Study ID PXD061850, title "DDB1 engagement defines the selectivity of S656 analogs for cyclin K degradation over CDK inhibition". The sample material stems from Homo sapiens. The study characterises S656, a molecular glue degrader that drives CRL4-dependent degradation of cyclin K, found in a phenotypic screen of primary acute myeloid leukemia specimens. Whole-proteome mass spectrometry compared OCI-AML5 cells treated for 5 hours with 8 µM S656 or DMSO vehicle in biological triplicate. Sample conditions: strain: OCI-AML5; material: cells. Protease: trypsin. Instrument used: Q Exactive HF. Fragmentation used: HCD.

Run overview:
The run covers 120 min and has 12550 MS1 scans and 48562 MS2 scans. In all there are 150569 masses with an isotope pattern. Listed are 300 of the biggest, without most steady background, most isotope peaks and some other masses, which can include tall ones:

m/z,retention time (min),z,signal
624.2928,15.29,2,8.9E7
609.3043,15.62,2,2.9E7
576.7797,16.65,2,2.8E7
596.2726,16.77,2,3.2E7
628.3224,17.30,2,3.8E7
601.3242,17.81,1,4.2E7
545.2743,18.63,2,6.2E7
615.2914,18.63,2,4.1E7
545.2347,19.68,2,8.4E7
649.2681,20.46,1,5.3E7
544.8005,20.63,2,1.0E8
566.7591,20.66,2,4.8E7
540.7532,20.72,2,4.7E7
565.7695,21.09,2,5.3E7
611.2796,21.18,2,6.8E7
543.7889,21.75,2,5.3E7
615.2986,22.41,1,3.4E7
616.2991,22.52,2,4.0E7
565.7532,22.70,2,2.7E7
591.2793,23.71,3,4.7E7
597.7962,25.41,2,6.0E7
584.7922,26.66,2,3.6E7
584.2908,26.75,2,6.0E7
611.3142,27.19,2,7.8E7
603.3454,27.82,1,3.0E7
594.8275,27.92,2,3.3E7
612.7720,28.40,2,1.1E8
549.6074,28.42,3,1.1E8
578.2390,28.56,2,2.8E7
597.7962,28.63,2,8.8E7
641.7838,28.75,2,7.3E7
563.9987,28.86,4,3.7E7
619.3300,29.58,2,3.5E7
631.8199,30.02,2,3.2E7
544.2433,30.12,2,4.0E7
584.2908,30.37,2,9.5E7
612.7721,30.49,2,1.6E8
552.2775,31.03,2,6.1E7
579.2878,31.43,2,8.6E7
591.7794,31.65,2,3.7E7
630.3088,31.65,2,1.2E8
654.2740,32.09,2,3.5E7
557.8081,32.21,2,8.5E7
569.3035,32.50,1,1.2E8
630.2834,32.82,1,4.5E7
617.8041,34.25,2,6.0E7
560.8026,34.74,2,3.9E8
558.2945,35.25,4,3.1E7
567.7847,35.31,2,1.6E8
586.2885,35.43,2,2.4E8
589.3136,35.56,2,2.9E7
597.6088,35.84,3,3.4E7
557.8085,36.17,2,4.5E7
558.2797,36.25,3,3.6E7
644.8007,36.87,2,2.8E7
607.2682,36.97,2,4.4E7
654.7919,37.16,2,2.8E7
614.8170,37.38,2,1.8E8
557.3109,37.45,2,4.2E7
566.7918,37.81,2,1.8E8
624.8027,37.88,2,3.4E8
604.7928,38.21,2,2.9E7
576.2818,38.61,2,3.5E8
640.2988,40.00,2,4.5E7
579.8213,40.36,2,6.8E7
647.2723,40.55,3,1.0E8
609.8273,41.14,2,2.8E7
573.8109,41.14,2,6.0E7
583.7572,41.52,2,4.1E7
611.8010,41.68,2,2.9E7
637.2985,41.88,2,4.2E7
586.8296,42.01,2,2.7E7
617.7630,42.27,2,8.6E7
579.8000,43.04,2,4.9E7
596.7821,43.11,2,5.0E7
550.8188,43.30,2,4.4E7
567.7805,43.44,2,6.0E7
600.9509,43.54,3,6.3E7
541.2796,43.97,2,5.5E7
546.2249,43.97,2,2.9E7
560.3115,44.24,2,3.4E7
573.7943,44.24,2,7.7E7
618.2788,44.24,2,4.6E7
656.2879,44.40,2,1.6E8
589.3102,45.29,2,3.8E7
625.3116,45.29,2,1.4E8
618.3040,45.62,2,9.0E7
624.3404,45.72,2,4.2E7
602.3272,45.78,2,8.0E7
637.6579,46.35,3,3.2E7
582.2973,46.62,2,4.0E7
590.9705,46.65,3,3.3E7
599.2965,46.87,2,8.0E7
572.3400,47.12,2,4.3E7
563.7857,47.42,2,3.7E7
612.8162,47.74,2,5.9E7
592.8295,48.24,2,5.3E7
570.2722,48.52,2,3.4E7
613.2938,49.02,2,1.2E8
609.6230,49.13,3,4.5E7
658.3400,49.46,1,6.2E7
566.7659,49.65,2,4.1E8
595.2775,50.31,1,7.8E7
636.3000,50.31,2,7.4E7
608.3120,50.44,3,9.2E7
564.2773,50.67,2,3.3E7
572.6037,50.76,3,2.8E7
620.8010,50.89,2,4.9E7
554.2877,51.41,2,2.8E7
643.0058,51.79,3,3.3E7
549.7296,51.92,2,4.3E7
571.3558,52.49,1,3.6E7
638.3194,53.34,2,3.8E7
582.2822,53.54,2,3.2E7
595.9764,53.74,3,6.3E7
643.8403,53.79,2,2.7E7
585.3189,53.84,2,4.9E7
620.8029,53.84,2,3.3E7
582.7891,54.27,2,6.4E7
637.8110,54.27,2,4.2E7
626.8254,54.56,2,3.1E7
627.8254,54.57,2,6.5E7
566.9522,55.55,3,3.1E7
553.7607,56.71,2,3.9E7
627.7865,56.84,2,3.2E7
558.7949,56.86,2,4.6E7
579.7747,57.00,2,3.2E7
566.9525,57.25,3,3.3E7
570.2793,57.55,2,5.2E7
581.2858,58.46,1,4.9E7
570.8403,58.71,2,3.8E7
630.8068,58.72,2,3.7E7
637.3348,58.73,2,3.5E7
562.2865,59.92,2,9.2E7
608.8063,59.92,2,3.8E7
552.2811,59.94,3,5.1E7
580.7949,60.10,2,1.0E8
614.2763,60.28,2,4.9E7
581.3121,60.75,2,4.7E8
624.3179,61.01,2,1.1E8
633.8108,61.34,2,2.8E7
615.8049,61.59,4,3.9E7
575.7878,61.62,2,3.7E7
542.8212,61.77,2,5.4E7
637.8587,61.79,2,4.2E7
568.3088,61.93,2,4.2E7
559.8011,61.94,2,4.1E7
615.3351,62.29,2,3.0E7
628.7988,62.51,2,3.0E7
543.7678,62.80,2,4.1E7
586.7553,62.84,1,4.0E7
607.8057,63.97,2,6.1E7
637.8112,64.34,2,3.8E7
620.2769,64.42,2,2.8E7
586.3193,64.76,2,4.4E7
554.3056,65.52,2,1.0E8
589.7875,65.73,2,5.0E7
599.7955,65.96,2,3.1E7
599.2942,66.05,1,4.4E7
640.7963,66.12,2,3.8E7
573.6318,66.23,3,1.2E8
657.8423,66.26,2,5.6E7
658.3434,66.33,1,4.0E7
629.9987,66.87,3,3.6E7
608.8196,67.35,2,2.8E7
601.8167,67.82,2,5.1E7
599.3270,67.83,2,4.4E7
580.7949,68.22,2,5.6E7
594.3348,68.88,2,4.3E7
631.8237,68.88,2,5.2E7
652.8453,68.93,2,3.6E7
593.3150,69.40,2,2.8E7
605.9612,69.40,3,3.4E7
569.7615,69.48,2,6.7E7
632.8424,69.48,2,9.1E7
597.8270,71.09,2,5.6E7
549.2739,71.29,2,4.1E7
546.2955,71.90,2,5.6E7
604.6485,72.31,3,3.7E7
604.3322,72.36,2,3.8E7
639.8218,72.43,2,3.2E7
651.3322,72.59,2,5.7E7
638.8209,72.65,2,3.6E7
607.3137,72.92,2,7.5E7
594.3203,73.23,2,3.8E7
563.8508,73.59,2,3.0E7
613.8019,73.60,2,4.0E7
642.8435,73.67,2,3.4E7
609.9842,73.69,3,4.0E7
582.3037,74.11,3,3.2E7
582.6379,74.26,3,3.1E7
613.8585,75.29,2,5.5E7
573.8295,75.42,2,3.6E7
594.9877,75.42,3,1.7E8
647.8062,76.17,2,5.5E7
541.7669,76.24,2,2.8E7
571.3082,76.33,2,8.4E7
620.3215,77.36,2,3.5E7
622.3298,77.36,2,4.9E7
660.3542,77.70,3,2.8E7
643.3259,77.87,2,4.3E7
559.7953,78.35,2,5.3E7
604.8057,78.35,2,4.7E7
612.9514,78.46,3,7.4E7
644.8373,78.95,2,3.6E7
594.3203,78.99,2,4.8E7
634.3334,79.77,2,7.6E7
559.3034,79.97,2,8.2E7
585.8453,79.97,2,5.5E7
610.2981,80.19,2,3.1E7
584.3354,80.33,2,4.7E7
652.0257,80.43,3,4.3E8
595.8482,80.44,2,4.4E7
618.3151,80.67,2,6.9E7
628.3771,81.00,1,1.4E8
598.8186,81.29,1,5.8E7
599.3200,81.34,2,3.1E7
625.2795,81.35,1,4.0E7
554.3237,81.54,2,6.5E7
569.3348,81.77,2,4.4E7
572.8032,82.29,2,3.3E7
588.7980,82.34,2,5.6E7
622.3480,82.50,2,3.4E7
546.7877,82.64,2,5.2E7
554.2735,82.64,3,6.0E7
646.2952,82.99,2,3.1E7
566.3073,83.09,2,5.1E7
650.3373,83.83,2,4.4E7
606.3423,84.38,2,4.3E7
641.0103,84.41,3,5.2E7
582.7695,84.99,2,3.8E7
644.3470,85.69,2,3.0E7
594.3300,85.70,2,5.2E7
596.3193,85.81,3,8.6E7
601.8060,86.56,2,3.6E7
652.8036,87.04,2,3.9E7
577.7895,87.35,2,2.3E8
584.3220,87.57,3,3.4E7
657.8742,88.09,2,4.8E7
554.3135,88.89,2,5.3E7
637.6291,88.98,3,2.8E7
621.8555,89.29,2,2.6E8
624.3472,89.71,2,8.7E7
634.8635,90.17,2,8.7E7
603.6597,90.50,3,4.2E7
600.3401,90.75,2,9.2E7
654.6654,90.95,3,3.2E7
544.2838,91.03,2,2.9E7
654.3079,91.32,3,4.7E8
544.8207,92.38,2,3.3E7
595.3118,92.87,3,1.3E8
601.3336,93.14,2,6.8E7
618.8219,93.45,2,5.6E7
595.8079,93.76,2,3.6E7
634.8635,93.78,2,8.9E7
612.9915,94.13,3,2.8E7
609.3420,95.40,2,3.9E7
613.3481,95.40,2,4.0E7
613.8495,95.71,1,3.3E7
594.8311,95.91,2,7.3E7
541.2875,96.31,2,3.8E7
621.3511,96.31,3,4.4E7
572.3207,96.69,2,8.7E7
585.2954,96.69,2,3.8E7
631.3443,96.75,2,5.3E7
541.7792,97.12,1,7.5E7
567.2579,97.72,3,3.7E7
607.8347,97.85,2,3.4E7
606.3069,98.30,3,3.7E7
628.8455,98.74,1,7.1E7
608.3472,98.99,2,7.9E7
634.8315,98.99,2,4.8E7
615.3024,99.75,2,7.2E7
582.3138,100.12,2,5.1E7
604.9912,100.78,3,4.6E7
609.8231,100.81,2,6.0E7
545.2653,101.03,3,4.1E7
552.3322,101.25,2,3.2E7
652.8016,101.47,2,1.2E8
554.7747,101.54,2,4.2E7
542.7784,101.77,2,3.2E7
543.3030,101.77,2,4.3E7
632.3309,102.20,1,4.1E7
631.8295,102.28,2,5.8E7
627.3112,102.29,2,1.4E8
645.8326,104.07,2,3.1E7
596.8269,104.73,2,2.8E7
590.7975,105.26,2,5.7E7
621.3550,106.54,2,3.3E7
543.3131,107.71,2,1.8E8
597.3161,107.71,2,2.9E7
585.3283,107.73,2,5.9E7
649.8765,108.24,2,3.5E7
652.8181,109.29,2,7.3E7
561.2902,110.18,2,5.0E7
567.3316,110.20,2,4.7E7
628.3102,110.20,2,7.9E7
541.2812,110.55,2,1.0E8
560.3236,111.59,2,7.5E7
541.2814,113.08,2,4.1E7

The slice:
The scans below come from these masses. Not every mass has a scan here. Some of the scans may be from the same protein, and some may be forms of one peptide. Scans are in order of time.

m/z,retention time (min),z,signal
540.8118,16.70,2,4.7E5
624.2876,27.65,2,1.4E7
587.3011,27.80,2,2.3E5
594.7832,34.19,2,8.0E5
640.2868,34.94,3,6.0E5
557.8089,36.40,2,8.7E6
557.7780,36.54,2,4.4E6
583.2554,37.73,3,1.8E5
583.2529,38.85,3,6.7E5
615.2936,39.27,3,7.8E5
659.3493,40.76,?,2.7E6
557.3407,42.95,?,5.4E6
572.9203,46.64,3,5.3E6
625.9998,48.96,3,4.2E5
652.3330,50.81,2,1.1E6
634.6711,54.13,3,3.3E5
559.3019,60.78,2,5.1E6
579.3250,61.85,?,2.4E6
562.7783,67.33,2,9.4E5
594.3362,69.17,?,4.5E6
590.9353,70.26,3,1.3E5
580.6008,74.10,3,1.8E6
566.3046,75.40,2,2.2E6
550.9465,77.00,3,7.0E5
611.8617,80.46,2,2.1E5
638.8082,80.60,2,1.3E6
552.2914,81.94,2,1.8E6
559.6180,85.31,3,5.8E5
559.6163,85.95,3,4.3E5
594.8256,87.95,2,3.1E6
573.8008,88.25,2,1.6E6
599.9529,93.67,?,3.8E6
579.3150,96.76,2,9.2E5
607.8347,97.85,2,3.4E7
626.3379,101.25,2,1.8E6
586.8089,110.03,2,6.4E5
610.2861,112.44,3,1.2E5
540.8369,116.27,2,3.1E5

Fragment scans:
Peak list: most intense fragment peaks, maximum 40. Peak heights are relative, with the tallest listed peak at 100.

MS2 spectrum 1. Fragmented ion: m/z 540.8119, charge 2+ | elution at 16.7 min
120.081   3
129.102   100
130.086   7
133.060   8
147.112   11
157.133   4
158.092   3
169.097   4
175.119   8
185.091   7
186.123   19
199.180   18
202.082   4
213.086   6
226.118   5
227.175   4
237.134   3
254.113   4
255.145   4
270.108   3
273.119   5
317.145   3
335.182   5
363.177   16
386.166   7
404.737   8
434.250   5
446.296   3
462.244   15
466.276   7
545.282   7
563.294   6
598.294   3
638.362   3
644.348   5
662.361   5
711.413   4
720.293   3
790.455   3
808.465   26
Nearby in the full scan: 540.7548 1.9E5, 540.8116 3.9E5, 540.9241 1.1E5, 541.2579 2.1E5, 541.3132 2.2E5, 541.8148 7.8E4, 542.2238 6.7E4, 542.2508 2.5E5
Explained peaks:
147.11  y1
446.30  y4
711.41  y7
808.47  y8
404.74  y8^2
129.10  y1-H2O
130.09  y1-NH3
790.46  y8-H2O
255.15  b3-H2O
Peptide call: SGKPGAHVTVK (very likely)
From: Heterogeneous nuclear ribonucleoproteins A2/B1 (HNRNPA2B1, P22626)

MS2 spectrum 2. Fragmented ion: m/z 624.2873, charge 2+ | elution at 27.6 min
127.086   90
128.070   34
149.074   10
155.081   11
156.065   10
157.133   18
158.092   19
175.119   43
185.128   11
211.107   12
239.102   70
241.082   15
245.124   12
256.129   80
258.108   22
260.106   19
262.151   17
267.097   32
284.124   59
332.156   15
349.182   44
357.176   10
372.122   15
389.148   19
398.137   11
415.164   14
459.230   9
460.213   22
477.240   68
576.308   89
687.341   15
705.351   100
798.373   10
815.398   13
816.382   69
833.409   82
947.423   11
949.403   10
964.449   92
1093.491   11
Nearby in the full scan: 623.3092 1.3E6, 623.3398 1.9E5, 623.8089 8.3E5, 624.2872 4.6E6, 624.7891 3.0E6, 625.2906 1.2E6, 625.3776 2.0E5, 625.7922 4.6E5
Explained peaks:
175.12  y1
262.15  y2
349.18  y3
477.24  y4
576.31  y5
705.35  y6
833.41  y7
964.45  y8
1093.49  y9
155.08  b1
284.12  b2
415.16  b3
158.09  y1-NH3
245.12  y2-NH3
332.16  y3-NH3
459.23  y4-H2O
460.21  y4-NH3
687.34  y6-H2O
815.40  y7-H2O
816.38  y7-NH3
947.42  y8-NH3
267.10  b2-NH3
398.14  b3-NH3
127.09  a1
256.13  a2
258.11  internal-QE
260.11  internal-MQ
357.18  internal-QEV
389.15  internal-EMQ
Peptide call: (+26.02)-QEMQEVQSSR (very likely)
From: Heterogeneous nuclear ribonucleoproteins A2/B1 (HNRNPA2B1, P22626)

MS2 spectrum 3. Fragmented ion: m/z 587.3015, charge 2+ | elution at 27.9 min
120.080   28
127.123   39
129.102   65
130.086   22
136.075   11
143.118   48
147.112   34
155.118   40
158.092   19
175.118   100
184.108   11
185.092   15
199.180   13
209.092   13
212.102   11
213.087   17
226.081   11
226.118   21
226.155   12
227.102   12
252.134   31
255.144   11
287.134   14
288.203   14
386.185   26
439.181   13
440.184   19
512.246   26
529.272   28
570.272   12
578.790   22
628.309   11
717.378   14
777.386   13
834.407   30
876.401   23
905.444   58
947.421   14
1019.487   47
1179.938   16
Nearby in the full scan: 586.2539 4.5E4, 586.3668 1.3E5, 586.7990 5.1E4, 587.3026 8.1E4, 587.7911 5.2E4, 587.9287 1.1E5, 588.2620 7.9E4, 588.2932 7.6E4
Explained peaks:
175.12  y1
529.27  y4
777.39  y6
834.41  y7
905.44  y8
1019.49  y9
155.12  b1
158.09  y1-NH3
287.13  y2-NH3
512.25  y4-NH3
252.13  b2-NH3
628.31  b6-NH3
127.12  a1
578.79  precursor-NH3^2
226.12  internal-PQ
120.08  imm F
Peptide call: (+26.02)-KNAGFTPQER (very likely)
From: DNA repair nuclease/redox regulator APEX1 (APEX1, P27695)

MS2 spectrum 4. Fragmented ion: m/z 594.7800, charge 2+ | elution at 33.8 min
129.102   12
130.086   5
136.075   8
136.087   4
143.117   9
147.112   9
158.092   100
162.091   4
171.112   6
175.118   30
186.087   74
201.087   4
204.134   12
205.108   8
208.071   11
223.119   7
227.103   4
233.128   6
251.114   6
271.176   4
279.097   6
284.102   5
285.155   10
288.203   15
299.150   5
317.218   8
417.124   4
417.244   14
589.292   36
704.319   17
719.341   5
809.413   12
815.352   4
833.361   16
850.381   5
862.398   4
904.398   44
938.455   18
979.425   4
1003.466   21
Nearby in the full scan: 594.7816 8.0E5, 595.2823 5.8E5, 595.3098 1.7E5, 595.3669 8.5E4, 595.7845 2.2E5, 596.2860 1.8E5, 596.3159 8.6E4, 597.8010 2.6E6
Explained peaks:
175.12  y1
288.20  y2
417.24  y3
589.29  y5
704.32  y6
833.36  y7
904.40  y8
1003.47  y9
186.09  b2
285.16  b3
271.18  y2-NH3
815.35  y7-H2O
158.09  a2
143.12  internal-AV-CO
171.11  internal-AV
201.09  internal-AE
417.12  internal-EDGD
Peptide call: (+57.02)-GAVAEDGDELR (likely)
From: DNA repair nuclease/redox regulator APEX1 (APEX1, P27695), if the peptide is right

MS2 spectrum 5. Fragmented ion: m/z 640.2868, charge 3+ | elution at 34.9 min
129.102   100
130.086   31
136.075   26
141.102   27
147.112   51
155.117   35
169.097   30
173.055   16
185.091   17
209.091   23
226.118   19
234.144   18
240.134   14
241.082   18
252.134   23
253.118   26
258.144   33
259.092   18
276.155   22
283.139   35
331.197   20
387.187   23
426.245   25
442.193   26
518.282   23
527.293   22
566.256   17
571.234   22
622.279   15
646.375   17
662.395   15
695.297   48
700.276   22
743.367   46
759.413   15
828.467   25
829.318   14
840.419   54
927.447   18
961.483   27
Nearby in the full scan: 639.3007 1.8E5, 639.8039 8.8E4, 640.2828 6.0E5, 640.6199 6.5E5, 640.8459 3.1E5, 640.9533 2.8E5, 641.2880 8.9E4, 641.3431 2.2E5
Explained peaks:
147.11  y1
276.16  y2
518.28  y4
646.38  y5
961.48  y8
442.19  b4
571.23  b5
700.28  b6
829.32  b7
129.10  y1-H2O
130.09  y1-NH3
258.14  y2-H2O
387.19  y3-H2O
252.13  b2-H2O
253.12  b2-NH3
Peptide call: (+26.02)-DKGDEEEEGEEKLEEK (very likely)
From: Calnexin (CANX, P27824)

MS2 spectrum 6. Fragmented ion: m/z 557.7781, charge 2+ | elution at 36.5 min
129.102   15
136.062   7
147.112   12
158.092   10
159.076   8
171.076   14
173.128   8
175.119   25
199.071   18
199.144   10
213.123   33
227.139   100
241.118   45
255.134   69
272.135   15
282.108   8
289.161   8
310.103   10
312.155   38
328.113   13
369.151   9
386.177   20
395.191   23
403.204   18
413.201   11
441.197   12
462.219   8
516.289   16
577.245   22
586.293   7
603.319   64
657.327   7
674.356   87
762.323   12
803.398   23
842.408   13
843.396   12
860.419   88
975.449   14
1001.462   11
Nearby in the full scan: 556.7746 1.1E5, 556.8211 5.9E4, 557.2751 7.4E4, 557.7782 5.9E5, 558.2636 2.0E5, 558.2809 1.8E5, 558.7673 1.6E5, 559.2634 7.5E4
Explained peaks:
175.12  y1
289.16  y2
403.20  y3
516.29  y4
603.32  y5
674.36  y6
803.40  y7
860.42  y8
975.45  y9
255.13  b2
312.16  b3
441.20  b4
158.09  y1-NH3
272.14  y2-NH3
386.18  y3-NH3
586.29  y5-NH3
657.33  y6-NH3
842.41  y8-H2O
843.40  y8-NH3
227.14  a2
413.20  a4
159.08  internal-AS
Peptide call: (+26.02)-LDGEASINNR (very likely)
From: Activator of 90 kDa heat shock protein ATPase homolog 1 (AHSA1, O95433)

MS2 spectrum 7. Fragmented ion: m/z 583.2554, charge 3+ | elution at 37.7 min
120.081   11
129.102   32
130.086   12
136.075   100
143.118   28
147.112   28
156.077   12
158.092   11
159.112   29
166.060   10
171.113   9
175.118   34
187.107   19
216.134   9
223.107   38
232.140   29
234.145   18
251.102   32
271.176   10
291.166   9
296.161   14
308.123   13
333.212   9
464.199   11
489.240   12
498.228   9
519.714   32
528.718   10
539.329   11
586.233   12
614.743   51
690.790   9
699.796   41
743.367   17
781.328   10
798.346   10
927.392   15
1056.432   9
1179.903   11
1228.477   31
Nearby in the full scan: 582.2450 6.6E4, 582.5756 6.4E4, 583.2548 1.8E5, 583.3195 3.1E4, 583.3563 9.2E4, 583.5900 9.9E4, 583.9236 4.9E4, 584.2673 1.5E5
Explained peaks:
175.12  y1
232.14  y2
489.24  y4
798.35  y6
927.39  y7
464.20  y7^2
1056.43  y8
528.72  y8^2
586.23  y9^2
1228.48  y10
614.74  y10^2
699.80  y12^2
781.33  y13^2
187.11  b2
158.09  y1-NH3
519.71  y8-H2O^2
690.79  y12-H2O^2
159.11  a2
143.12  internal-GI-CO
171.11  internal-GI
223.11  internal-SY-CO
251.10  internal-SY
308.12  internal-SYG
136.08  imm Y
Peptide call: VSYGIGDEEH(+57.02)DQEGR (likely); VSYGIGDEEHD(+57.02)QEGR (long shot)
Positional isomers that this scan does not fully resolve.
From: DNA repair nuclease/redox regulator APEX1 (APEX1, P27695), if the peptide is right

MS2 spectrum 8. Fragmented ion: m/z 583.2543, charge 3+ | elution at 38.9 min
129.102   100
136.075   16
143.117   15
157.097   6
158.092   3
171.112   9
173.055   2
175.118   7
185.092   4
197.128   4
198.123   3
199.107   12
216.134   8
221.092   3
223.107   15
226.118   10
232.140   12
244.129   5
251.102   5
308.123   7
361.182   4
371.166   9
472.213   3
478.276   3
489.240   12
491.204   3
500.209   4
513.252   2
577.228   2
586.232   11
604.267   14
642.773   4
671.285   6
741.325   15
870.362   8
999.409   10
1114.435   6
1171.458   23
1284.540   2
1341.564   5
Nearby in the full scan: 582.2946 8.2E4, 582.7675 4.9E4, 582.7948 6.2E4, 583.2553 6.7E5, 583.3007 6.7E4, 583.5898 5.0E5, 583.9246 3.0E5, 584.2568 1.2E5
Explained peaks:
175.12  y1
232.14  y2
361.18  y3
489.24  y4
604.27  y5
741.33  y6
371.17  y6^2
870.36  y7
999.41  y8
500.21  y8^2
1114.44  y9
1171.46  y10
586.23  y10^2
1284.54  y11
642.77  y11^2
1341.56  y12
671.29  y12^2
157.10  b1
244.13  b2
158.09  y1-NH3
472.21  y4-NH3
491.20  y8-H2O^2
577.23  y10-H2O^2
226.12  b2-H2O
129.10  a1
216.13  a2
143.12  internal-GI-CO
171.11  internal-GI
173.06  internal-GD
221.09  internal-YG
223.11  internal-SY-CO
251.10  internal-SY
308.12  internal-SYG
136.08  imm Y
Peptide call: (+57.02)-VSYGIGDEEHDQEGR (very likely)
From: DNA repair nuclease/redox regulator APEX1 (APEX1, P27695)

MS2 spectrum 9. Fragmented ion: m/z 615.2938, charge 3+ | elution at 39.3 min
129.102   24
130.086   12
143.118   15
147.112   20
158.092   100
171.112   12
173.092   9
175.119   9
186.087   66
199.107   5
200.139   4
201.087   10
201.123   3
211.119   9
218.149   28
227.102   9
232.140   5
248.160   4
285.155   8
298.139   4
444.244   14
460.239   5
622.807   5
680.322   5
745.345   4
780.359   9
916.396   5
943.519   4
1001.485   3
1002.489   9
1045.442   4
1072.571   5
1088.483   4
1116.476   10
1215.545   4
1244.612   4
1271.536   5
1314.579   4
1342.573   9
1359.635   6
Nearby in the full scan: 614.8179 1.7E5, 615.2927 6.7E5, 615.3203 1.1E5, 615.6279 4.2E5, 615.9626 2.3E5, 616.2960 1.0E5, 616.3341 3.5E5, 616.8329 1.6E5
Explained peaks:
147.11  y1
218.15  y2
444.24  y4
943.52  y8
1072.57  y9
1244.61  y11
622.81  y11^2
1359.64  y12
680.32  y12^2
780.36  y14^2
186.09  b2
285.16  b3
129.10  y1-H2O
130.09  y1-NH3
200.14  y2-H2O
201.12  y2-NH3
158.09  a2
143.12  internal-AV-CO
171.11  internal-AV
173.09  internal-AE-CO
199.11  internal-EP-CO
201.09  internal-AE
227.10  internal-EP
298.14  internal-PEA
Peptide call: (+57.02)-GAVAEDGDELRTEPEAK (likely)
From: DNA repair nuclease/redox regulator APEX1 (APEX1, P27695), if the peptide is right

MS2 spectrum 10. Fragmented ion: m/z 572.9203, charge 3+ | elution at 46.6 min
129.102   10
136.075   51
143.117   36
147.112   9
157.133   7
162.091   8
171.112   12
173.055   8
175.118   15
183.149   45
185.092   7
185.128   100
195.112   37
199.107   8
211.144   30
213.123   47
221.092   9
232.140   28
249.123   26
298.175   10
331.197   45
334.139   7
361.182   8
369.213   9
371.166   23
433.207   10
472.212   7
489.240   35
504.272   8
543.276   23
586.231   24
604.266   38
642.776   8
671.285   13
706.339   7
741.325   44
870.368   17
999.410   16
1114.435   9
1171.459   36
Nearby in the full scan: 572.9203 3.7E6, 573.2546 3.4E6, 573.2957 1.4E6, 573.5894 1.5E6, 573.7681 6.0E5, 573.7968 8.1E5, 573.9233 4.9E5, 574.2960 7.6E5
Against scan 8, the neutral mass is about 31.00 Da lighter. The peaks in common include scan 8's y6^2, y7, y8, y9, y10, y10^2, y11^2 and y12^2. Shifted by that mass: scan 8's b2 to 213.12.
Explained peaks:
175.12  y1
232.14  y2
361.18  y3
489.24  y4
604.27  y5
741.33  y6
371.17  y6^2
870.37  y7
999.41  y8
1114.44  y9
1171.46  y10
586.23  y10^2
642.78  y11^2
671.29  y12^2
213.12  b2
433.21  b4
472.21  y4-NH3
195.11  b2-H2O
185.13  a2
143.12  internal-GI-CO
171.11  internal-GI
173.06  internal-GD
221.09  internal-YG
136.08  imm Y
Peptide call: (+26.02)-VSYGIGDEEHDQEGR (very likely)
From: DNA repair nuclease/redox regulator APEX1 (APEX1, P27695)

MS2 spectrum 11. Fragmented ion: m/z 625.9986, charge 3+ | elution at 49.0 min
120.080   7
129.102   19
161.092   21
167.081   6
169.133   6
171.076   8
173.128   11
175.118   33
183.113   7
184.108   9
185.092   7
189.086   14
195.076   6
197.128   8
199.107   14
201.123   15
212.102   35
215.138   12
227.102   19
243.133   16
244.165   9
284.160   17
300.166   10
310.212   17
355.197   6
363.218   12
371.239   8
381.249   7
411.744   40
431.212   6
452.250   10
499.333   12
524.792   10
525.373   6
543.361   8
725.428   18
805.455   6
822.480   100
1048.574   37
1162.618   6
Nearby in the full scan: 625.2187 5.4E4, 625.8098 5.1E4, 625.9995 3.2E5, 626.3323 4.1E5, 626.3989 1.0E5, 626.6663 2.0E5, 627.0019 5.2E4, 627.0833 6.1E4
Explained peaks:
175.12  y1
371.24  y3
499.33  y4
725.43  y6
363.22  y6^2
822.48  y7
411.74  y7^2
1048.57  y9
524.79  y9^2
1162.62  y10
189.09  b2
431.21  b4
805.46  y7-NH3
171.08  b2-H2O
284.16  b3-H2O
161.09  a2
167.08  internal-SP-H2O
169.13  internal-PV-CO
173.13  internal-SL-CO
183.11  internal-SL-H2O
184.11  internal-PN-CO
185.09  internal-SP
197.13  internal-PV
199.11  internal-PE-CO
201.12  internal-SL
212.10  internal-PN
215.14  internal-LE-CO
227.10  internal-PE
243.13  internal-LE
355.20  internal-PEK
452.25  internal-PPEK
Peptide call: TSLEVSPNPEPPEKPVR (near certain)
From: Bridging integrator 2 (BIN2, Q9UBW5)

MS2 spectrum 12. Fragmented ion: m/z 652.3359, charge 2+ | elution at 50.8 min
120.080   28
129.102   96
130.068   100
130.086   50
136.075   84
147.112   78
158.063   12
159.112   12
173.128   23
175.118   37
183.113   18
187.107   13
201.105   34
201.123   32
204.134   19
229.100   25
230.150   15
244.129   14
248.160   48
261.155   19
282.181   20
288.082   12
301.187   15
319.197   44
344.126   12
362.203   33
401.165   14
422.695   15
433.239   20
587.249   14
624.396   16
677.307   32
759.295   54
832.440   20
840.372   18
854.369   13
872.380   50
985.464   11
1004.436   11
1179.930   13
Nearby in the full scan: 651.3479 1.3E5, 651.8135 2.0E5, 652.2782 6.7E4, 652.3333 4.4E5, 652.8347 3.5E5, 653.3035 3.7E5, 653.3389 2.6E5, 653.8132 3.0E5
Explained peaks:
147.11  y1
248.16  y2
319.20  y3
832.44  y8
158.06  b1
229.10  b2
344.13  b3
587.25  b5
759.30  b7
872.38  b8
985.46  b9
129.10  y1-H2O
130.09  y1-NH3
230.15  y2-H2O
301.19  y3-H2O
854.37  b8-H2O
130.07  a1
201.11  a2
244.13  internal-DK
288.08  internal-DGD
401.17  internal-DGDL
Peptide call: (+26.02)-MADKDGDLIATK (very likely)
From: Calumenin (CALU, O43852)

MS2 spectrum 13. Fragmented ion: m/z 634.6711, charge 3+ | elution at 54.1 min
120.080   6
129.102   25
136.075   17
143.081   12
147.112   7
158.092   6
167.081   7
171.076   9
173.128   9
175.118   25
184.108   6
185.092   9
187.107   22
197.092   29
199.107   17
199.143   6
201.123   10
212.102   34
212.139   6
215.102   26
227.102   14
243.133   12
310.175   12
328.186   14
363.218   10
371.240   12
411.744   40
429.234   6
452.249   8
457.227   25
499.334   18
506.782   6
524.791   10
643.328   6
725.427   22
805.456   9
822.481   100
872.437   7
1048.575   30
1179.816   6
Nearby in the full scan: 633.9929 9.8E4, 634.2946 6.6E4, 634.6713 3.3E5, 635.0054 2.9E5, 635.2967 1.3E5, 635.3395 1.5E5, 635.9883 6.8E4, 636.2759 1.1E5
Against scan 11, this peptide measures about 26.02 Da heavier. Shared peaks include that scan's y3, y4, y6, y6^2, y7, y7^2, y9 and y9^2. Moved by the same mass: that scan's b2 to 215.10, b4 to 457.23.
Explained peaks:
175.12  y1
371.24  y3
499.33  y4
725.43  y6
363.22  y6^2
822.48  y7
411.74  y7^2
1048.58  y9
524.79  y9^2
215.10  b2
328.19  b3
457.23  b4
643.33  b6
158.09  y1-NH3
805.46  y7-NH3
197.09  b2-H2O
310.18  b3-H2O
187.11  a2
429.23  a4
167.08  internal-SP-H2O
173.13  internal-SL-CO
184.11  internal-PN-CO
185.09  internal-SP
199.11  internal-PE-CO
201.12  internal-SL
212.10  internal-PN
227.10  internal-PE
243.13  internal-LE
452.25  internal-PPEK
Peptide call: (+26.02)-TSLEVSPNPEPPEKPVR (very likely)
From: Bridging integrator 2 (BIN2, Q9UBW5)

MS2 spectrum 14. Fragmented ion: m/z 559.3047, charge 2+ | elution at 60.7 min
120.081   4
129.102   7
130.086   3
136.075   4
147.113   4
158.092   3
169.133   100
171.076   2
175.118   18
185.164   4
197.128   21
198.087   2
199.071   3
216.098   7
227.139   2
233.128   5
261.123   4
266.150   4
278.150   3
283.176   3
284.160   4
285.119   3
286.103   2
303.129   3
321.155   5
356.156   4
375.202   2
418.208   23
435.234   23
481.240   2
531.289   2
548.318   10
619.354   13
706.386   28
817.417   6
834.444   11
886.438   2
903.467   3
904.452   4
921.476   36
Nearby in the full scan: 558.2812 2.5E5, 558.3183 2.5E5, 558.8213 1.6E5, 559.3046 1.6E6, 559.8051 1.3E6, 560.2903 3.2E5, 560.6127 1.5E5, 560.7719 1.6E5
Explained peaks:
175.12  y1
435.23  y3
548.32  y4
619.35  y5
706.39  y6
834.44  y7
921.48  y8
197.13  b2
284.16  b3
158.09  y1-NH3
321.16  y2-NH3
418.21  y3-NH3
531.29  y4-NH3
817.42  y7-NH3
903.47  y8-H2O
904.45  y8-NH3
266.15  b3-H2O
481.24  b5-H2O
169.13  a2
198.09  internal-SQ-H2O
216.10  internal-SQ
233.13  internal-PY-CO
261.12  internal-PY
285.12  internal-SQS-H2O
303.13  internal-SQS
136.08  imm Y
Peptide call: (+26.02)-GLSQSALPYR (likely)
From: Small ribosomal subunit protein uS15 (RPS13, P62277), if the peptide is right

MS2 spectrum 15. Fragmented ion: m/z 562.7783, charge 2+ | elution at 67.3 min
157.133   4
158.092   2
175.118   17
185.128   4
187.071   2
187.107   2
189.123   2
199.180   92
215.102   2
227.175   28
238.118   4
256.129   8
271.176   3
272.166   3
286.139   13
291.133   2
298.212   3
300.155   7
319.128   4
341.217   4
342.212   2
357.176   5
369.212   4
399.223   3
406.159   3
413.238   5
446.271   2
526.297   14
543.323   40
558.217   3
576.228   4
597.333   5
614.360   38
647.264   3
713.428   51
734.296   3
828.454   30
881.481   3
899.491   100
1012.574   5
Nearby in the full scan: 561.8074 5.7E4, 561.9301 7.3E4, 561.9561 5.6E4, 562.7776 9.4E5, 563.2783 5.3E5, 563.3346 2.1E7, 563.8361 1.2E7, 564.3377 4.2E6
Explained peaks:
189.12  y2
319.13  b2
406.16  b3
614.36  y7-H2O
576.23  b5-H2O
647.26  b6-H2O
734.30  b7-H2O
291.13  a2
Peptide call: (+26.02)-YESSTASALVA (toss-up)
From: Small ribosomal subunit protein uS15 (RPS13, P62277), if the peptide is right

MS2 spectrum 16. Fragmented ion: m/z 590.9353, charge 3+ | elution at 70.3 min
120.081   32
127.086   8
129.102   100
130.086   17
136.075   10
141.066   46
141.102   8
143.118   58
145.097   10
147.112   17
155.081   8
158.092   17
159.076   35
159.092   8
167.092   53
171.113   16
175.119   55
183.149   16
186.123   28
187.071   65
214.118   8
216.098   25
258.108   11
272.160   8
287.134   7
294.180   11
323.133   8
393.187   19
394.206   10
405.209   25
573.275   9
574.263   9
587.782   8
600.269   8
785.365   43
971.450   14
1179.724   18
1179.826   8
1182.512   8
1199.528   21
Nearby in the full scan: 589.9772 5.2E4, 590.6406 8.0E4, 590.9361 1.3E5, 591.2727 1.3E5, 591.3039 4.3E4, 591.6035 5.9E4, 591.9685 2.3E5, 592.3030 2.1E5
Explained peaks:
175.12  y1
405.21  y3
785.37  y5
393.19  y5^2
971.45  y6
1199.53  y8
600.27  y8^2
187.07  b2
258.11  b3
158.09  y1-NH3
287.13  y2-NH3
573.28  y4-H2O
574.26  y4-NH3
1182.51  y8-NH3
159.08  a2
186.12  internal-NV-CO
214.12  internal-NV
216.10  internal-TN
159.09  imm W
Peptide call: ADATNVNNWH(+57.02)WTER (likely)
From: Activator of 90 kDa heat shock protein ATPase homolog 1 (AHSA1, O95433), if the peptide is right

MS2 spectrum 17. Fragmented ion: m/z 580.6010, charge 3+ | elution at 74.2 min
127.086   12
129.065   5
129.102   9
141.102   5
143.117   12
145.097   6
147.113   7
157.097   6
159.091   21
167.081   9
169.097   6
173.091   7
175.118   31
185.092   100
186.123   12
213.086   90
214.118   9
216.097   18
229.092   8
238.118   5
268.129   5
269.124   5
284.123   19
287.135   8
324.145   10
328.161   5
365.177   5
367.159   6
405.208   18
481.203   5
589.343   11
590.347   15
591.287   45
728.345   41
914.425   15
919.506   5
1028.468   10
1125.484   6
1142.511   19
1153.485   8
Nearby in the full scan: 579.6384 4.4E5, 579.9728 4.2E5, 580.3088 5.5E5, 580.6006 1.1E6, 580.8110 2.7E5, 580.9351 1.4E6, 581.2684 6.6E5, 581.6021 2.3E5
Explained peaks:
175.12  y1
405.21  y3
591.29  y4
728.35  y5
914.43  y6
1028.47  y7
1142.51  y8
213.09  b2
284.12  b3
287.14  y2-NH3
1125.48  y8-NH3
367.16  b4-H2O
481.20  b5-H2O
185.09  a2
145.10  internal-AT-CO
173.09  internal-AT
186.12  internal-NV-CO
214.12  internal-NV
216.10  internal-TN
229.09  internal-NN
324.15  internal-WH
328.16  internal-NVN
159.09  imm W
Peptide call: (+26.02)-ADATNVNNWHWTER (very likely)
From: Activator of 90 kDa heat shock protein ATPase homolog 1 (AHSA1, O95433)

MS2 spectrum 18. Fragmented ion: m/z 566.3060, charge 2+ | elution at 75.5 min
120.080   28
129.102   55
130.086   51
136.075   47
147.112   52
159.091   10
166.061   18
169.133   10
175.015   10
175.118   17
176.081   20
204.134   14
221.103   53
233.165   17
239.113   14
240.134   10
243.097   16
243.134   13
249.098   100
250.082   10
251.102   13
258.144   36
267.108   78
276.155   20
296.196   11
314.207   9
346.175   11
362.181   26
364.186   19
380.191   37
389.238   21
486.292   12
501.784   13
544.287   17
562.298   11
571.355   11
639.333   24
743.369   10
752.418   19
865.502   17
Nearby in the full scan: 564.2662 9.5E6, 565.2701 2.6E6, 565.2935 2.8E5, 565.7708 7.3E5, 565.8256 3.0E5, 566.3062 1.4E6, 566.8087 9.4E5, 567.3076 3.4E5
Explained peaks:
147.11  y1
276.16  y2
389.24  y3
639.33  y5
752.42  y6
865.50  y7
501.78  y8^2
267.11  b2
380.19  b3
743.37  b6
129.10  y1-H2O
130.09  y1-NH3
258.14  y2-H2O
249.10  b2-H2O
362.18  b3-H2O
562.30  b5-H2O
239.11  a2
243.13  internal-LE
251.10  internal-SY
296.20  internal-LLS-H2O
314.21  internal-LLS
346.18  internal-LSY-H2O
364.19  internal-LSY
136.08  imm Y
Peptide call: EHLLSYLEK (near certain)
From: Tropomodulin-3 (TMOD3, Q9NYL9)

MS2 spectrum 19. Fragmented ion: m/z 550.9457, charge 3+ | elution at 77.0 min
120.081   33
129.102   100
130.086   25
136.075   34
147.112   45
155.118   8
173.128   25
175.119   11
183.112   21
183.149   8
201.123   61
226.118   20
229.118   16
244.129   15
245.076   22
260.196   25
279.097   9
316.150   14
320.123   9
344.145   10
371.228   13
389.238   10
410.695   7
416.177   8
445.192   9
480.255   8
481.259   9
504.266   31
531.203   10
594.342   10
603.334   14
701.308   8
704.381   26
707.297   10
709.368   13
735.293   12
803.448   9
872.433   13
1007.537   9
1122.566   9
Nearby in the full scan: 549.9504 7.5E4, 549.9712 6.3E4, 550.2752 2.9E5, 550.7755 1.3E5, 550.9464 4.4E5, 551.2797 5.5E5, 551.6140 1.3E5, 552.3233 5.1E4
Explained peaks:
147.11  y1
260.20  y2
389.24  y3
504.27  y4
603.33  y5
704.38  y6
803.45  y7
1007.54  y9
1122.57  y10
229.12  b2
701.31  b7
129.10  y1-H2O
130.09  y1-NH3
371.23  y3-H2O
416.18  b8-NH3^2
201.12  a2
244.13  internal-DK
245.08  internal-DE
316.15  internal-TVD
320.12  internal-DGF
344.15  internal-VDE
445.19  internal-TVDE
120.08  imm F
Peptide call: IDGDKDGFVTVDELK (near certain)
From: Calumenin (CALU, O43852)

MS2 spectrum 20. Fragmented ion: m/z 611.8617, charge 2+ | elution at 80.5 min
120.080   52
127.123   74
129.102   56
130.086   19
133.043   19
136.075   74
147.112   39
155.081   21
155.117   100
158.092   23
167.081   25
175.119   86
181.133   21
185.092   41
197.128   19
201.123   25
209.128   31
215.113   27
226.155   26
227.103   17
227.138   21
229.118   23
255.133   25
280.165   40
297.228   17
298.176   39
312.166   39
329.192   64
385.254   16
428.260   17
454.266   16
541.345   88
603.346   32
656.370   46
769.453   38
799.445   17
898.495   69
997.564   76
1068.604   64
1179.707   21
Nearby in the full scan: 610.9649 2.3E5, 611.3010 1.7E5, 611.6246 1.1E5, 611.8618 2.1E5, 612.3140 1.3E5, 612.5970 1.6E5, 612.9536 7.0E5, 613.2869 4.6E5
Explained peaks:
175.12  y1
329.19  y3
428.26  y4
541.35  y5
656.37  y6
769.45  y7
898.50  y8
997.56  y9
1068.60  y10
155.12  b1
226.16  b2
454.27  b4
158.09  y1-NH3
215.11  y2-NH3
312.17  y3-NH3
209.13  b2-NH3
127.12  a1
297.23  a3
603.35  precursor-NH3^2
155.08  internal-PG
197.13  internal-VP
201.12  internal-VE-CO
229.12  internal-VE
Peptide call: (+26.02)-KAVELDLVPGR (very likely)
From: Transcription initiation factor IIB (GTF2B, Q00403)

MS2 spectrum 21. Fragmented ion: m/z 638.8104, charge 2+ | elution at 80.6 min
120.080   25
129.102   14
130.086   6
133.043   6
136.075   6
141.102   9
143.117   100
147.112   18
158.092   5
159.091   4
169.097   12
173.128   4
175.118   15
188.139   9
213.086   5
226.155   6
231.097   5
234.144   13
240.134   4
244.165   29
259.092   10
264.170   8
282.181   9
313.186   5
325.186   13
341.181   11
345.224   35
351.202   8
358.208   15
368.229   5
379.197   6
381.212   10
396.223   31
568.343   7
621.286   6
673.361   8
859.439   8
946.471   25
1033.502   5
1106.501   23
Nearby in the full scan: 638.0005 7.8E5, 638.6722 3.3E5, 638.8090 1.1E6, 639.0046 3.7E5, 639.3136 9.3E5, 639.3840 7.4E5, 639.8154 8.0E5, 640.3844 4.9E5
Explained peaks:
175.12  y1
345.22  y3
673.36  y6
859.44  y7
946.47  y8
1106.50  y9
158.09  y1-NH3
143.12  a1
133.04  imm C(cam)
159.09  imm W
Peptide call: (+57.02)-IC(+57.02)SWNVDGLR (very likely)
From: DNA repair nuclease/redox regulator APEX1 (APEX1, P27695)

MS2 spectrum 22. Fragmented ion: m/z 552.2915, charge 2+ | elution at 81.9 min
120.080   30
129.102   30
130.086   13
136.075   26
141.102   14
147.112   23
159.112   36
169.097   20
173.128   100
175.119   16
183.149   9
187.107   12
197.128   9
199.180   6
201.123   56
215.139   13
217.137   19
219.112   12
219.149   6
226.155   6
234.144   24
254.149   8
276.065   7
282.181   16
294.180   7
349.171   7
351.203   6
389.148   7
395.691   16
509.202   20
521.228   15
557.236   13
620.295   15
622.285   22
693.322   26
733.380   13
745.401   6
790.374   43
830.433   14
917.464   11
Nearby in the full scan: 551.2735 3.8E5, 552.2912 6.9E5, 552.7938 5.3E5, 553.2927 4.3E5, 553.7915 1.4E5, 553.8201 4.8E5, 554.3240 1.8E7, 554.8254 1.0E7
Explained peaks:
147.11  y1
234.14  y2
349.17  y3
509.20  y4
622.29  y5
693.32  y6
790.37  y7
395.69  y7^2
201.12  b2
129.10  y1-H2O
130.09  y1-NH3
173.13  a2
141.10  internal-PA-CO
169.10  internal-PA
276.07  internal-C(+57.02)D
282.18  internal-LPA
389.15  internal-LC(+57.02)D
557.24  internal-PALC(+57.02)D
Peptide call: SLLPALC(+57.02)DSK (near certain)
From: DNA repair nuclease/redox regulator APEX1 (APEX1, P27695)

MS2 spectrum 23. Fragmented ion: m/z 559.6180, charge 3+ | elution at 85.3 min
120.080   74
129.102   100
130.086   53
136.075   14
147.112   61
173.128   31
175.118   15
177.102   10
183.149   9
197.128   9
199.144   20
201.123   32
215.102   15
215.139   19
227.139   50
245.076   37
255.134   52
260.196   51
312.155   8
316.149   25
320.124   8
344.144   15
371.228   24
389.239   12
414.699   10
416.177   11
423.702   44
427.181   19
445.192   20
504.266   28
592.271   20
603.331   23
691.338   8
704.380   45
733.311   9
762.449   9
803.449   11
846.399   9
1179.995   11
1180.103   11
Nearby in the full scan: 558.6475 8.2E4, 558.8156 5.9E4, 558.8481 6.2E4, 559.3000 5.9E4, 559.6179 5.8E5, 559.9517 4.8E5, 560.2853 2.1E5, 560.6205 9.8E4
Compared with scan 19, the neutral mass is about 26.02 Da heavier. Recurring here: scan 19's y1, y2, y3, y4, y5, y6 and y7. Shifted by that mass: scan 19's b2 to 255.13.
Explained peaks:
147.11  y1
260.20  y2
389.24  y3
504.27  y4
603.33  y5
704.38  y6
803.45  y7
255.13  b2
312.16  b3
427.18  b4
129.10  y1-H2O
130.09  y1-NH3
371.23  y3-H2O
227.14  a2
173.13  internal-VT-CO
201.12  internal-VT
215.10  internal-VD
245.08  internal-DE
316.15  internal-TVD
320.12  internal-DGF
344.14  internal-VDE
416.18  internal-DGDK
445.19  internal-TVDE
120.08  imm F
Peptide call: (+26.02)-IDGDKDGFVTVDELK (very likely)
From: Calumenin (CALU, O43852)

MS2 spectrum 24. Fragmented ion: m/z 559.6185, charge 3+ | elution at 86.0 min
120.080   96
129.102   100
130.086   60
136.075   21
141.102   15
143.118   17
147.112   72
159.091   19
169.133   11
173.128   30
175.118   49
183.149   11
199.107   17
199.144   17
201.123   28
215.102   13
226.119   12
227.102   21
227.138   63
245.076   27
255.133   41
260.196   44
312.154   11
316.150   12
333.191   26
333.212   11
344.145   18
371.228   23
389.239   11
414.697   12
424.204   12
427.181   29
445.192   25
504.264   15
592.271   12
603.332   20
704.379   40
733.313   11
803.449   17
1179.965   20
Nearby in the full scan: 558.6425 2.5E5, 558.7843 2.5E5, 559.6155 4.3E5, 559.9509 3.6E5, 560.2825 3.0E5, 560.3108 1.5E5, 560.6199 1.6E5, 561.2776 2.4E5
The same precursor as scan 23. Recurring here: scan 23's b4, y1, y2, y3, y4, y5, y6 and y7.
Explained peaks:
147.11  y1
260.20  y2
389.24  y3
504.26  y4
603.33  y5
704.38  y6
803.45  y7
255.13  b2
312.15  b3
427.18  b4
129.10  y1-H2O
130.09  y1-NH3
371.23  y3-H2O
227.14  a2
173.13  internal-VT-CO
201.12  internal-VT
215.10  internal-VD
245.08  internal-DE
316.15  internal-TVD
344.15  internal-VDE
445.19  internal-TVDE
120.08  imm F
Peptide call: (+26.02)-IDGDKDGFVTVDELK (very likely)
From: Calumenin (CALU, O43852)

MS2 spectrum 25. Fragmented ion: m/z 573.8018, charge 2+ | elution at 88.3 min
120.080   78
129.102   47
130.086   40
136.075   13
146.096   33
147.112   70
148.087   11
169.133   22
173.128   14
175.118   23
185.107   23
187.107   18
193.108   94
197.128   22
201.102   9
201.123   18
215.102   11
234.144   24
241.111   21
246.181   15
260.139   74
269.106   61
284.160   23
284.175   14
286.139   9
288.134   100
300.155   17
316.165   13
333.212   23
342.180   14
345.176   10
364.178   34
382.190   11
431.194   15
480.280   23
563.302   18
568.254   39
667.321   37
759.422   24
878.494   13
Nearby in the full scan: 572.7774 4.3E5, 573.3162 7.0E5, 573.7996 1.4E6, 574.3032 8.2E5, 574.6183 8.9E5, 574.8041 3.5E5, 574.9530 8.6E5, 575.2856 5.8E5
Explained peaks:
147.11  y1
246.18  y2
333.21  y3
480.28  y4
878.49  y8
269.11  b2
382.19  b3
568.25  b5
667.32  b6
129.10  y1-H2O
130.09  y1-NH3
364.18  b3-H2O
241.11  a2
286.14  internal-ADV
300.16  internal-LAD
431.19  internal-MLAD
120.08  imm F
Peptide call: HMLADVFSVK (near certain)
From: Translin-associated protein X (TSNAX, Q99598)

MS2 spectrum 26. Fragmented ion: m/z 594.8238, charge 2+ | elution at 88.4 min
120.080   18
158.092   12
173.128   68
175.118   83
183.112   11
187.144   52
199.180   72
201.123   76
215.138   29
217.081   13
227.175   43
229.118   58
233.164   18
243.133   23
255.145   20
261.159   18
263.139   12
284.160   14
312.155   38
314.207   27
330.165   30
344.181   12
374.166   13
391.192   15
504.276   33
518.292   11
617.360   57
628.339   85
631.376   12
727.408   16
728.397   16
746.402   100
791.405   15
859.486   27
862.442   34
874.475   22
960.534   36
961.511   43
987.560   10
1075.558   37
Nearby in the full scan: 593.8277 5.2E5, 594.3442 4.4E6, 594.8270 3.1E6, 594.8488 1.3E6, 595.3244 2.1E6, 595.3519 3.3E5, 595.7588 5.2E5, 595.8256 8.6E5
Explained peaks:
175.12  y1
391.19  y3
504.28  y4
617.36  y5
746.40  y6
859.49  y7
960.53  y8
1075.56  y9
229.12  b2
330.17  b3
158.09  y1-NH3
374.17  y3-NH3
728.40  y6-H2O
312.16  b3-H2O
201.12  a2
187.14  internal-TI-CO
215.14  internal-TI
217.08  internal-DT
243.13  internal-IE
344.18  internal-TIE
Peptide call: IDTIEIITDR (very likely)
From: Heterogeneous nuclear ribonucleoproteins A2/B1 (HNRNPA2B1, P22626)
Apparently also in the isolation window: IIVAC(+57.02)IETLR [z=2] - b2 227.18, y4 518.29, y5 631.38, y6 791.41, y7 862.44, y8 961.51

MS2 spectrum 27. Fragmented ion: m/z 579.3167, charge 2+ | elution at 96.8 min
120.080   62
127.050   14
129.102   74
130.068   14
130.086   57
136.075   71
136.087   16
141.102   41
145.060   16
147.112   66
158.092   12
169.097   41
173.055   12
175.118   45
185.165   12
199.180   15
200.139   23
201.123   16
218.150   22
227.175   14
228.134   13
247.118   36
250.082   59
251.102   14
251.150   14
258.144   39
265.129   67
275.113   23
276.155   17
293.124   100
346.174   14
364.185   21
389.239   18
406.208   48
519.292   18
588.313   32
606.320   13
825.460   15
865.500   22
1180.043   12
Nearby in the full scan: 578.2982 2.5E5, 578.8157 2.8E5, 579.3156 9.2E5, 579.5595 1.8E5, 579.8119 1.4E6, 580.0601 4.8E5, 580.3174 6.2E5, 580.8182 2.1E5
Relative to scan 18, this peptide measures about 26.02 Da heavier. Recurring here: that scan's y1, y2, y3 and y7. Shifted by that mass: scan 18's b2 to 293.12, b3 to 406.21.
Explained peaks:
147.11  y1
276.16  y2
389.24  y3
865.50  y7
293.12  b2
406.21  b3
519.29  b4
606.32  b5
129.10  y1-H2O
130.09  y1-NH3
258.14  y2-H2O
275.11  b2-H2O
588.31  b5-H2O
265.13  a2
199.18  internal-LL-CO
201.12  internal-LS
227.18  internal-LL
251.10  internal-SY
251.15  internal-HL
346.17  internal-LSY-H2O
364.19  internal-LSY
136.08  imm Y
Peptide call: (+26.02)-EHLLSYLEK (very likely)
From: Tropomodulin-3 (TMOD3, Q9NYL9)

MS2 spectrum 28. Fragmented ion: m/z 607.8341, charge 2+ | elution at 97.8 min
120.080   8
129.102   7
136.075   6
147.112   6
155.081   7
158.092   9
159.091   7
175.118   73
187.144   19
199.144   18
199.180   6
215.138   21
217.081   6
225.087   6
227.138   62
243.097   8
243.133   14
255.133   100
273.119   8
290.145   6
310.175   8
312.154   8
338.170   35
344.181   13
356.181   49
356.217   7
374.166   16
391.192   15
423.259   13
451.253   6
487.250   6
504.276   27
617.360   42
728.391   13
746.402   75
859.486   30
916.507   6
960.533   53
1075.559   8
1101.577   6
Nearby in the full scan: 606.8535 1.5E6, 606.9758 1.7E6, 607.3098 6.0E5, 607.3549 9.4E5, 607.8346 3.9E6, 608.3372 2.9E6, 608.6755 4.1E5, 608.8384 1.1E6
Compared with scan 26, the neutral mass is about 26.02 Da heavier. Shared peaks include scan 26's y1, y3, y4, y5, y6, y7, y8 and y9. Shifted by that mass: that scan's b2 to 255.13, b3 to 356.18.
Explained peaks:
175.12  y1
290.15  y2
391.19  y3
504.28  y4
617.36  y5
746.40  y6
859.49  y7
960.53  y8
1075.56  y9
255.13  b2
356.18  b3
158.09  y1-NH3
273.12  y2-NH3
374.17  y3-NH3
487.25  y4-NH3
728.39  y6-H2O
338.17  b3-H2O
451.25  b4-H2O
227.14  a2
187.14  internal-TI-CO
215.14  internal-TI
217.08  internal-DT
243.13  internal-IE
344.18  internal-TIE
356.22  internal-IEI
Peptide call: (+26.02)-IDTIEIITDR (very likely)
From: Heterogeneous nuclear ribonucleoproteins A2/B1 (HNRNPA2B1, P22626)

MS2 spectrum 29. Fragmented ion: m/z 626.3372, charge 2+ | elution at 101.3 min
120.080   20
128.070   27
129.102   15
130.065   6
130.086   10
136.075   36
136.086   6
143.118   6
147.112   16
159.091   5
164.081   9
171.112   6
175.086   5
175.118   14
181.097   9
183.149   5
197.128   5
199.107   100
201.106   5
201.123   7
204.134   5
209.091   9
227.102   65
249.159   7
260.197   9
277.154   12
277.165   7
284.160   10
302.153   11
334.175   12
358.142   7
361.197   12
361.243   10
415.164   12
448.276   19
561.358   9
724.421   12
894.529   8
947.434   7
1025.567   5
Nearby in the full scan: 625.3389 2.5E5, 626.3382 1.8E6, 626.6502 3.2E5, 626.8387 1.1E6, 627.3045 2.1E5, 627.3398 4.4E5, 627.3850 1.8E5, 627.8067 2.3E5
Explained peaks:
147.11  y1
260.20  y2
361.24  y3
448.28  y4
561.36  y5
724.42  y6
894.53  y8
1025.57  y9
227.10  b2
358.14  b3
415.16  b4
129.10  y1-H2O
130.09  y1-NH3
209.09  b2-H2O
128.07  a1
199.11  a2
143.12  internal-GI-CO
171.11  internal-GI
201.12  internal-IS
249.16  internal-IY-CO
277.15  internal-IY
302.15  internal-MGI
334.18  internal-GIY
136.08  imm Y
Peptide call: (+26.02)-EAMGIYISTLK (very likely)
From: Activator of 90 kDa heat shock protein ATPase homolog 1 (AHSA1, O95433)

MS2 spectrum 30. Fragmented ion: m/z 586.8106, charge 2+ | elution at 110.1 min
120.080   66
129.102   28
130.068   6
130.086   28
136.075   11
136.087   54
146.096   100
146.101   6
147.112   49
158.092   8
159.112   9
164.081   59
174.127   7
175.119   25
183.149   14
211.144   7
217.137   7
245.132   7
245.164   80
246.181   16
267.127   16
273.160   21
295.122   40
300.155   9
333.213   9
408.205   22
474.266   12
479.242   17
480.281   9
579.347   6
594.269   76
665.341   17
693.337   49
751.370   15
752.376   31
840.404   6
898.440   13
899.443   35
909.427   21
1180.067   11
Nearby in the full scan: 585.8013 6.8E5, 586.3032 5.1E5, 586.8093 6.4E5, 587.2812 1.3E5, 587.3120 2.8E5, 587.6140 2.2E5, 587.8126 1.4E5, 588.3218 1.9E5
Compared with scan 25, the neutral mass is about 26.02 Da heavier. Recurring here: that scan's y1, y2, y3 and y4. Moved by the same mass: that scan's b2 to 295.12, b3 to 408.21, b5 to 594.27, b6 to 693.34.
Explained peaks:
147.11  y1
246.18  y2
333.21  y3
480.28  y4
579.35  y5
164.08  b1
295.12  b2
408.21  b3
479.24  b4
594.27  b5
693.34  b6
840.40  b7
129.10  y1-H2O
130.09  y1-NH3
909.43  b8-H2O
136.09  a1
267.13  a2
665.34  a6
217.14  internal-ML-CO
245.13  internal-ML
300.16  internal-LAD
120.08  imm F
Peptide call: (+26.02)-HMLADVFSVK (very likely)
From: Translin-associated protein X (TSNAX, Q99598)

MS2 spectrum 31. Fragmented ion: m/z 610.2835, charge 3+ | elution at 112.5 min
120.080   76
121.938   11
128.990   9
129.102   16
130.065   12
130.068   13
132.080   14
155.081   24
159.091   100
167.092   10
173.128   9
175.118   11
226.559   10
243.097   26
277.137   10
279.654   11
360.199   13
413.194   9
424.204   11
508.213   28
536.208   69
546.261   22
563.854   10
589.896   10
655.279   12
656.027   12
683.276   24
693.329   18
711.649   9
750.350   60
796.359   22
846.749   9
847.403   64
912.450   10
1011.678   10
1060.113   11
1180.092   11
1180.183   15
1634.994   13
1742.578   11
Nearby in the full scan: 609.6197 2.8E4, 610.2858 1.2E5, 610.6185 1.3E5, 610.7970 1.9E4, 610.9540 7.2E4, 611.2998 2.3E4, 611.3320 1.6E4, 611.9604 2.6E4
Explained peaks:
175.12  y1
360.20  y3
546.26  y5
693.33  y6
750.35  y7
847.40  y8
424.20  y8^2
536.21  b5
683.28  b6
796.36  b7
243.10  a2
508.21  a5
655.28  a6
155.08  internal-PG
413.19  internal-AGHF
120.08  imm F
159.09  imm W
Peptide call: (+26.02)-DEAGHFLWPGFGENAR (very likely)
From: Phosphoenolpyruvate carboxykinase [GTP], mitochondrial (PCK2, Q16822)

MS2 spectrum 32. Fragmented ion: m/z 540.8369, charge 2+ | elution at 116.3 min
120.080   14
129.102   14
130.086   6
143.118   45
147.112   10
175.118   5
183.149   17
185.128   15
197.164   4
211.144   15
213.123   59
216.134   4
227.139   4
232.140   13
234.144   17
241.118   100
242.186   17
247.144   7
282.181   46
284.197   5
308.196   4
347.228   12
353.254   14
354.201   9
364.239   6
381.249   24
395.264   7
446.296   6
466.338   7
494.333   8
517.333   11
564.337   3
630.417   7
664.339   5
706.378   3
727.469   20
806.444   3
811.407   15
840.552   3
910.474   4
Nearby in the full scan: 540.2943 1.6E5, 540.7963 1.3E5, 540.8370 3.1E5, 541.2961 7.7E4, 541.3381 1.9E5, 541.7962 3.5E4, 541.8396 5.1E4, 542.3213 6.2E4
Explained peaks:
147.11  y1
234.14  y2
347.23  y3
446.30  y4
517.33  y5
630.42  y6
727.47  y7
364.24  y7^2
840.55  y8
241.12  b2
354.20  b3
564.34  b5
129.10  y1-H2O
130.09  y1-NH3
216.13  y2-H2O
213.12  a2
183.15  internal-LP-CO
185.13  internal-LA
211.14  internal-LP
282.18  internal-PLA
284.20  internal-LAV
381.25  internal-PLAV
395.26  internal-LPLA
494.33  internal-PLAVL
Peptide call: (+26.02)-VDLPLAVLSK (likely)
From: dCTP pyrophosphatase 1 (DCTPP1, Q9H773), if the peptide is right

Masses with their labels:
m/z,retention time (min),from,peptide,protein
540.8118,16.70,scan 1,SGKPGAHVTVK,HNRNPA2B1
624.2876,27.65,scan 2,(+26.02)-QEMQEVQSSR,HNRNPA2B1
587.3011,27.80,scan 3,(+26.02)-KNAGFTPQER,APEX1
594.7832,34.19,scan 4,(+57.02)-GAVAEDGDELR (uncertain),"APEX1, if the peptide is right"
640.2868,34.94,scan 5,(+26.02)-DKGDEEEEGEEKLEEK,CANX
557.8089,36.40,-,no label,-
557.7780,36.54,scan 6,(+26.02)-LDGEASINNR,AHSA1
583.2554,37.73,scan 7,VSYGIGDEEH(+57.02)DQEGR (uncertain),"APEX1, if the peptide is right"
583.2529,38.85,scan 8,(+57.02)-VSYGIGDEEHDQEGR,APEX1
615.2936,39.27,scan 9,(+57.02)-GAVAEDGDELRTEPEAK (uncertain),"APEX1, if the peptide is right"
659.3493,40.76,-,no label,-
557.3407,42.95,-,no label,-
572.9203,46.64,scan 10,(+26.02)-VSYGIGDEEHDQEGR,APEX1
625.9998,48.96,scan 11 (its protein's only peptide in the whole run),TSLEVSPNPEPPEKPVR,BIN2 (rests on one peptide)
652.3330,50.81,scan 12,(+26.02)-MADKDGDLIATK,CALU
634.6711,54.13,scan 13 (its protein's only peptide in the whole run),(+26.02)-TSLEVSPNPEPPEKPVR,BIN2 (rests on one peptide)
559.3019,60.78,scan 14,(+26.02)-GLSQSALPYR (uncertain),"RPS13, if the peptide is right"
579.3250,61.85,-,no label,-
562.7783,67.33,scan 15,(+26.02)-YESSTASALVA (only a guess),"RPS13, if the peptide is right"
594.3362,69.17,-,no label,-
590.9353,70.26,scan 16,ADATNVNNWH(+57.02)WTER (uncertain),"AHSA1, if the peptide is right"
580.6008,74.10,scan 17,(+26.02)-ADATNVNNWHWTER,AHSA1
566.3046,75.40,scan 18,EHLLSYLEK,TMOD3
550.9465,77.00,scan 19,IDGDKDGFVTVDELK,CALU
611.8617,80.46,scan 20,(+26.02)-KAVELDLVPGR,GTF2B
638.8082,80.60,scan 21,(+57.02)-IC(+57.02)SWNVDGLR,APEX1
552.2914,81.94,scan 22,SLLPALC(+57.02)DSK,APEX1
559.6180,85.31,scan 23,(+26.02)-IDGDKDGFVTVDELK,CALU
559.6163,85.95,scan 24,(+26.02)-IDGDKDGFVTVDELK,CALU
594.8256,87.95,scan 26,IDTIEIITDR,HNRNPA2B1
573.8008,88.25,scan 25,HMLADVFSVK,TSNAX
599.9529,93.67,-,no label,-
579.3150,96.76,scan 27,(+26.02)-EHLLSYLEK,TMOD3
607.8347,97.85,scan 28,(+26.02)-IDTIEIITDR,HNRNPA2B1
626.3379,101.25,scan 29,(+26.02)-EAMGIYISTLK,AHSA1
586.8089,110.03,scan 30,(+26.02)-HMLADVFSVK,TSNAX
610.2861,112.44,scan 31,(+26.02)-DEAGHFLWPGFGENAR,PCK2
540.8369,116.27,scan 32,(+26.02)-VDLPLAVLSK (uncertain),"DCTPP1, if the peptide is right"

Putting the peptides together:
- Scans 1, 2, 26 and 28: 3 peptides of Heterogeneous nuclear ribonucleoproteins A2/B1 (HNRNPA2B1, P22626). These scans cover residues 102-112, 138-147 and 191-200 of its 353 residues.
- Scans 3, 8, 10, 21 and 22: 4 peptides of DNA repair nuclease/redox regulator APEX1 (APEX1, P27695). These scans cover residues 64-73, 142-156, 228-237 and 290-299 of its 318 residues. Scans 4, 7 and 9 may belong here too.
- Scans 6, 17 and 29: 3 peptides of Activator of 90 kDa heat shock protein ATPase homolog 1 (AHSA1, O95433). These scans cover residues 17-30, 64-73 and 146-156 of its 338 residues. Scan 16 may belong here too.
- Scans 12, 19, 23 and 24: 2 peptides of Calumenin (CALU, O43852). These scans cover residues 80-94 and 162-173 of its 315 residues.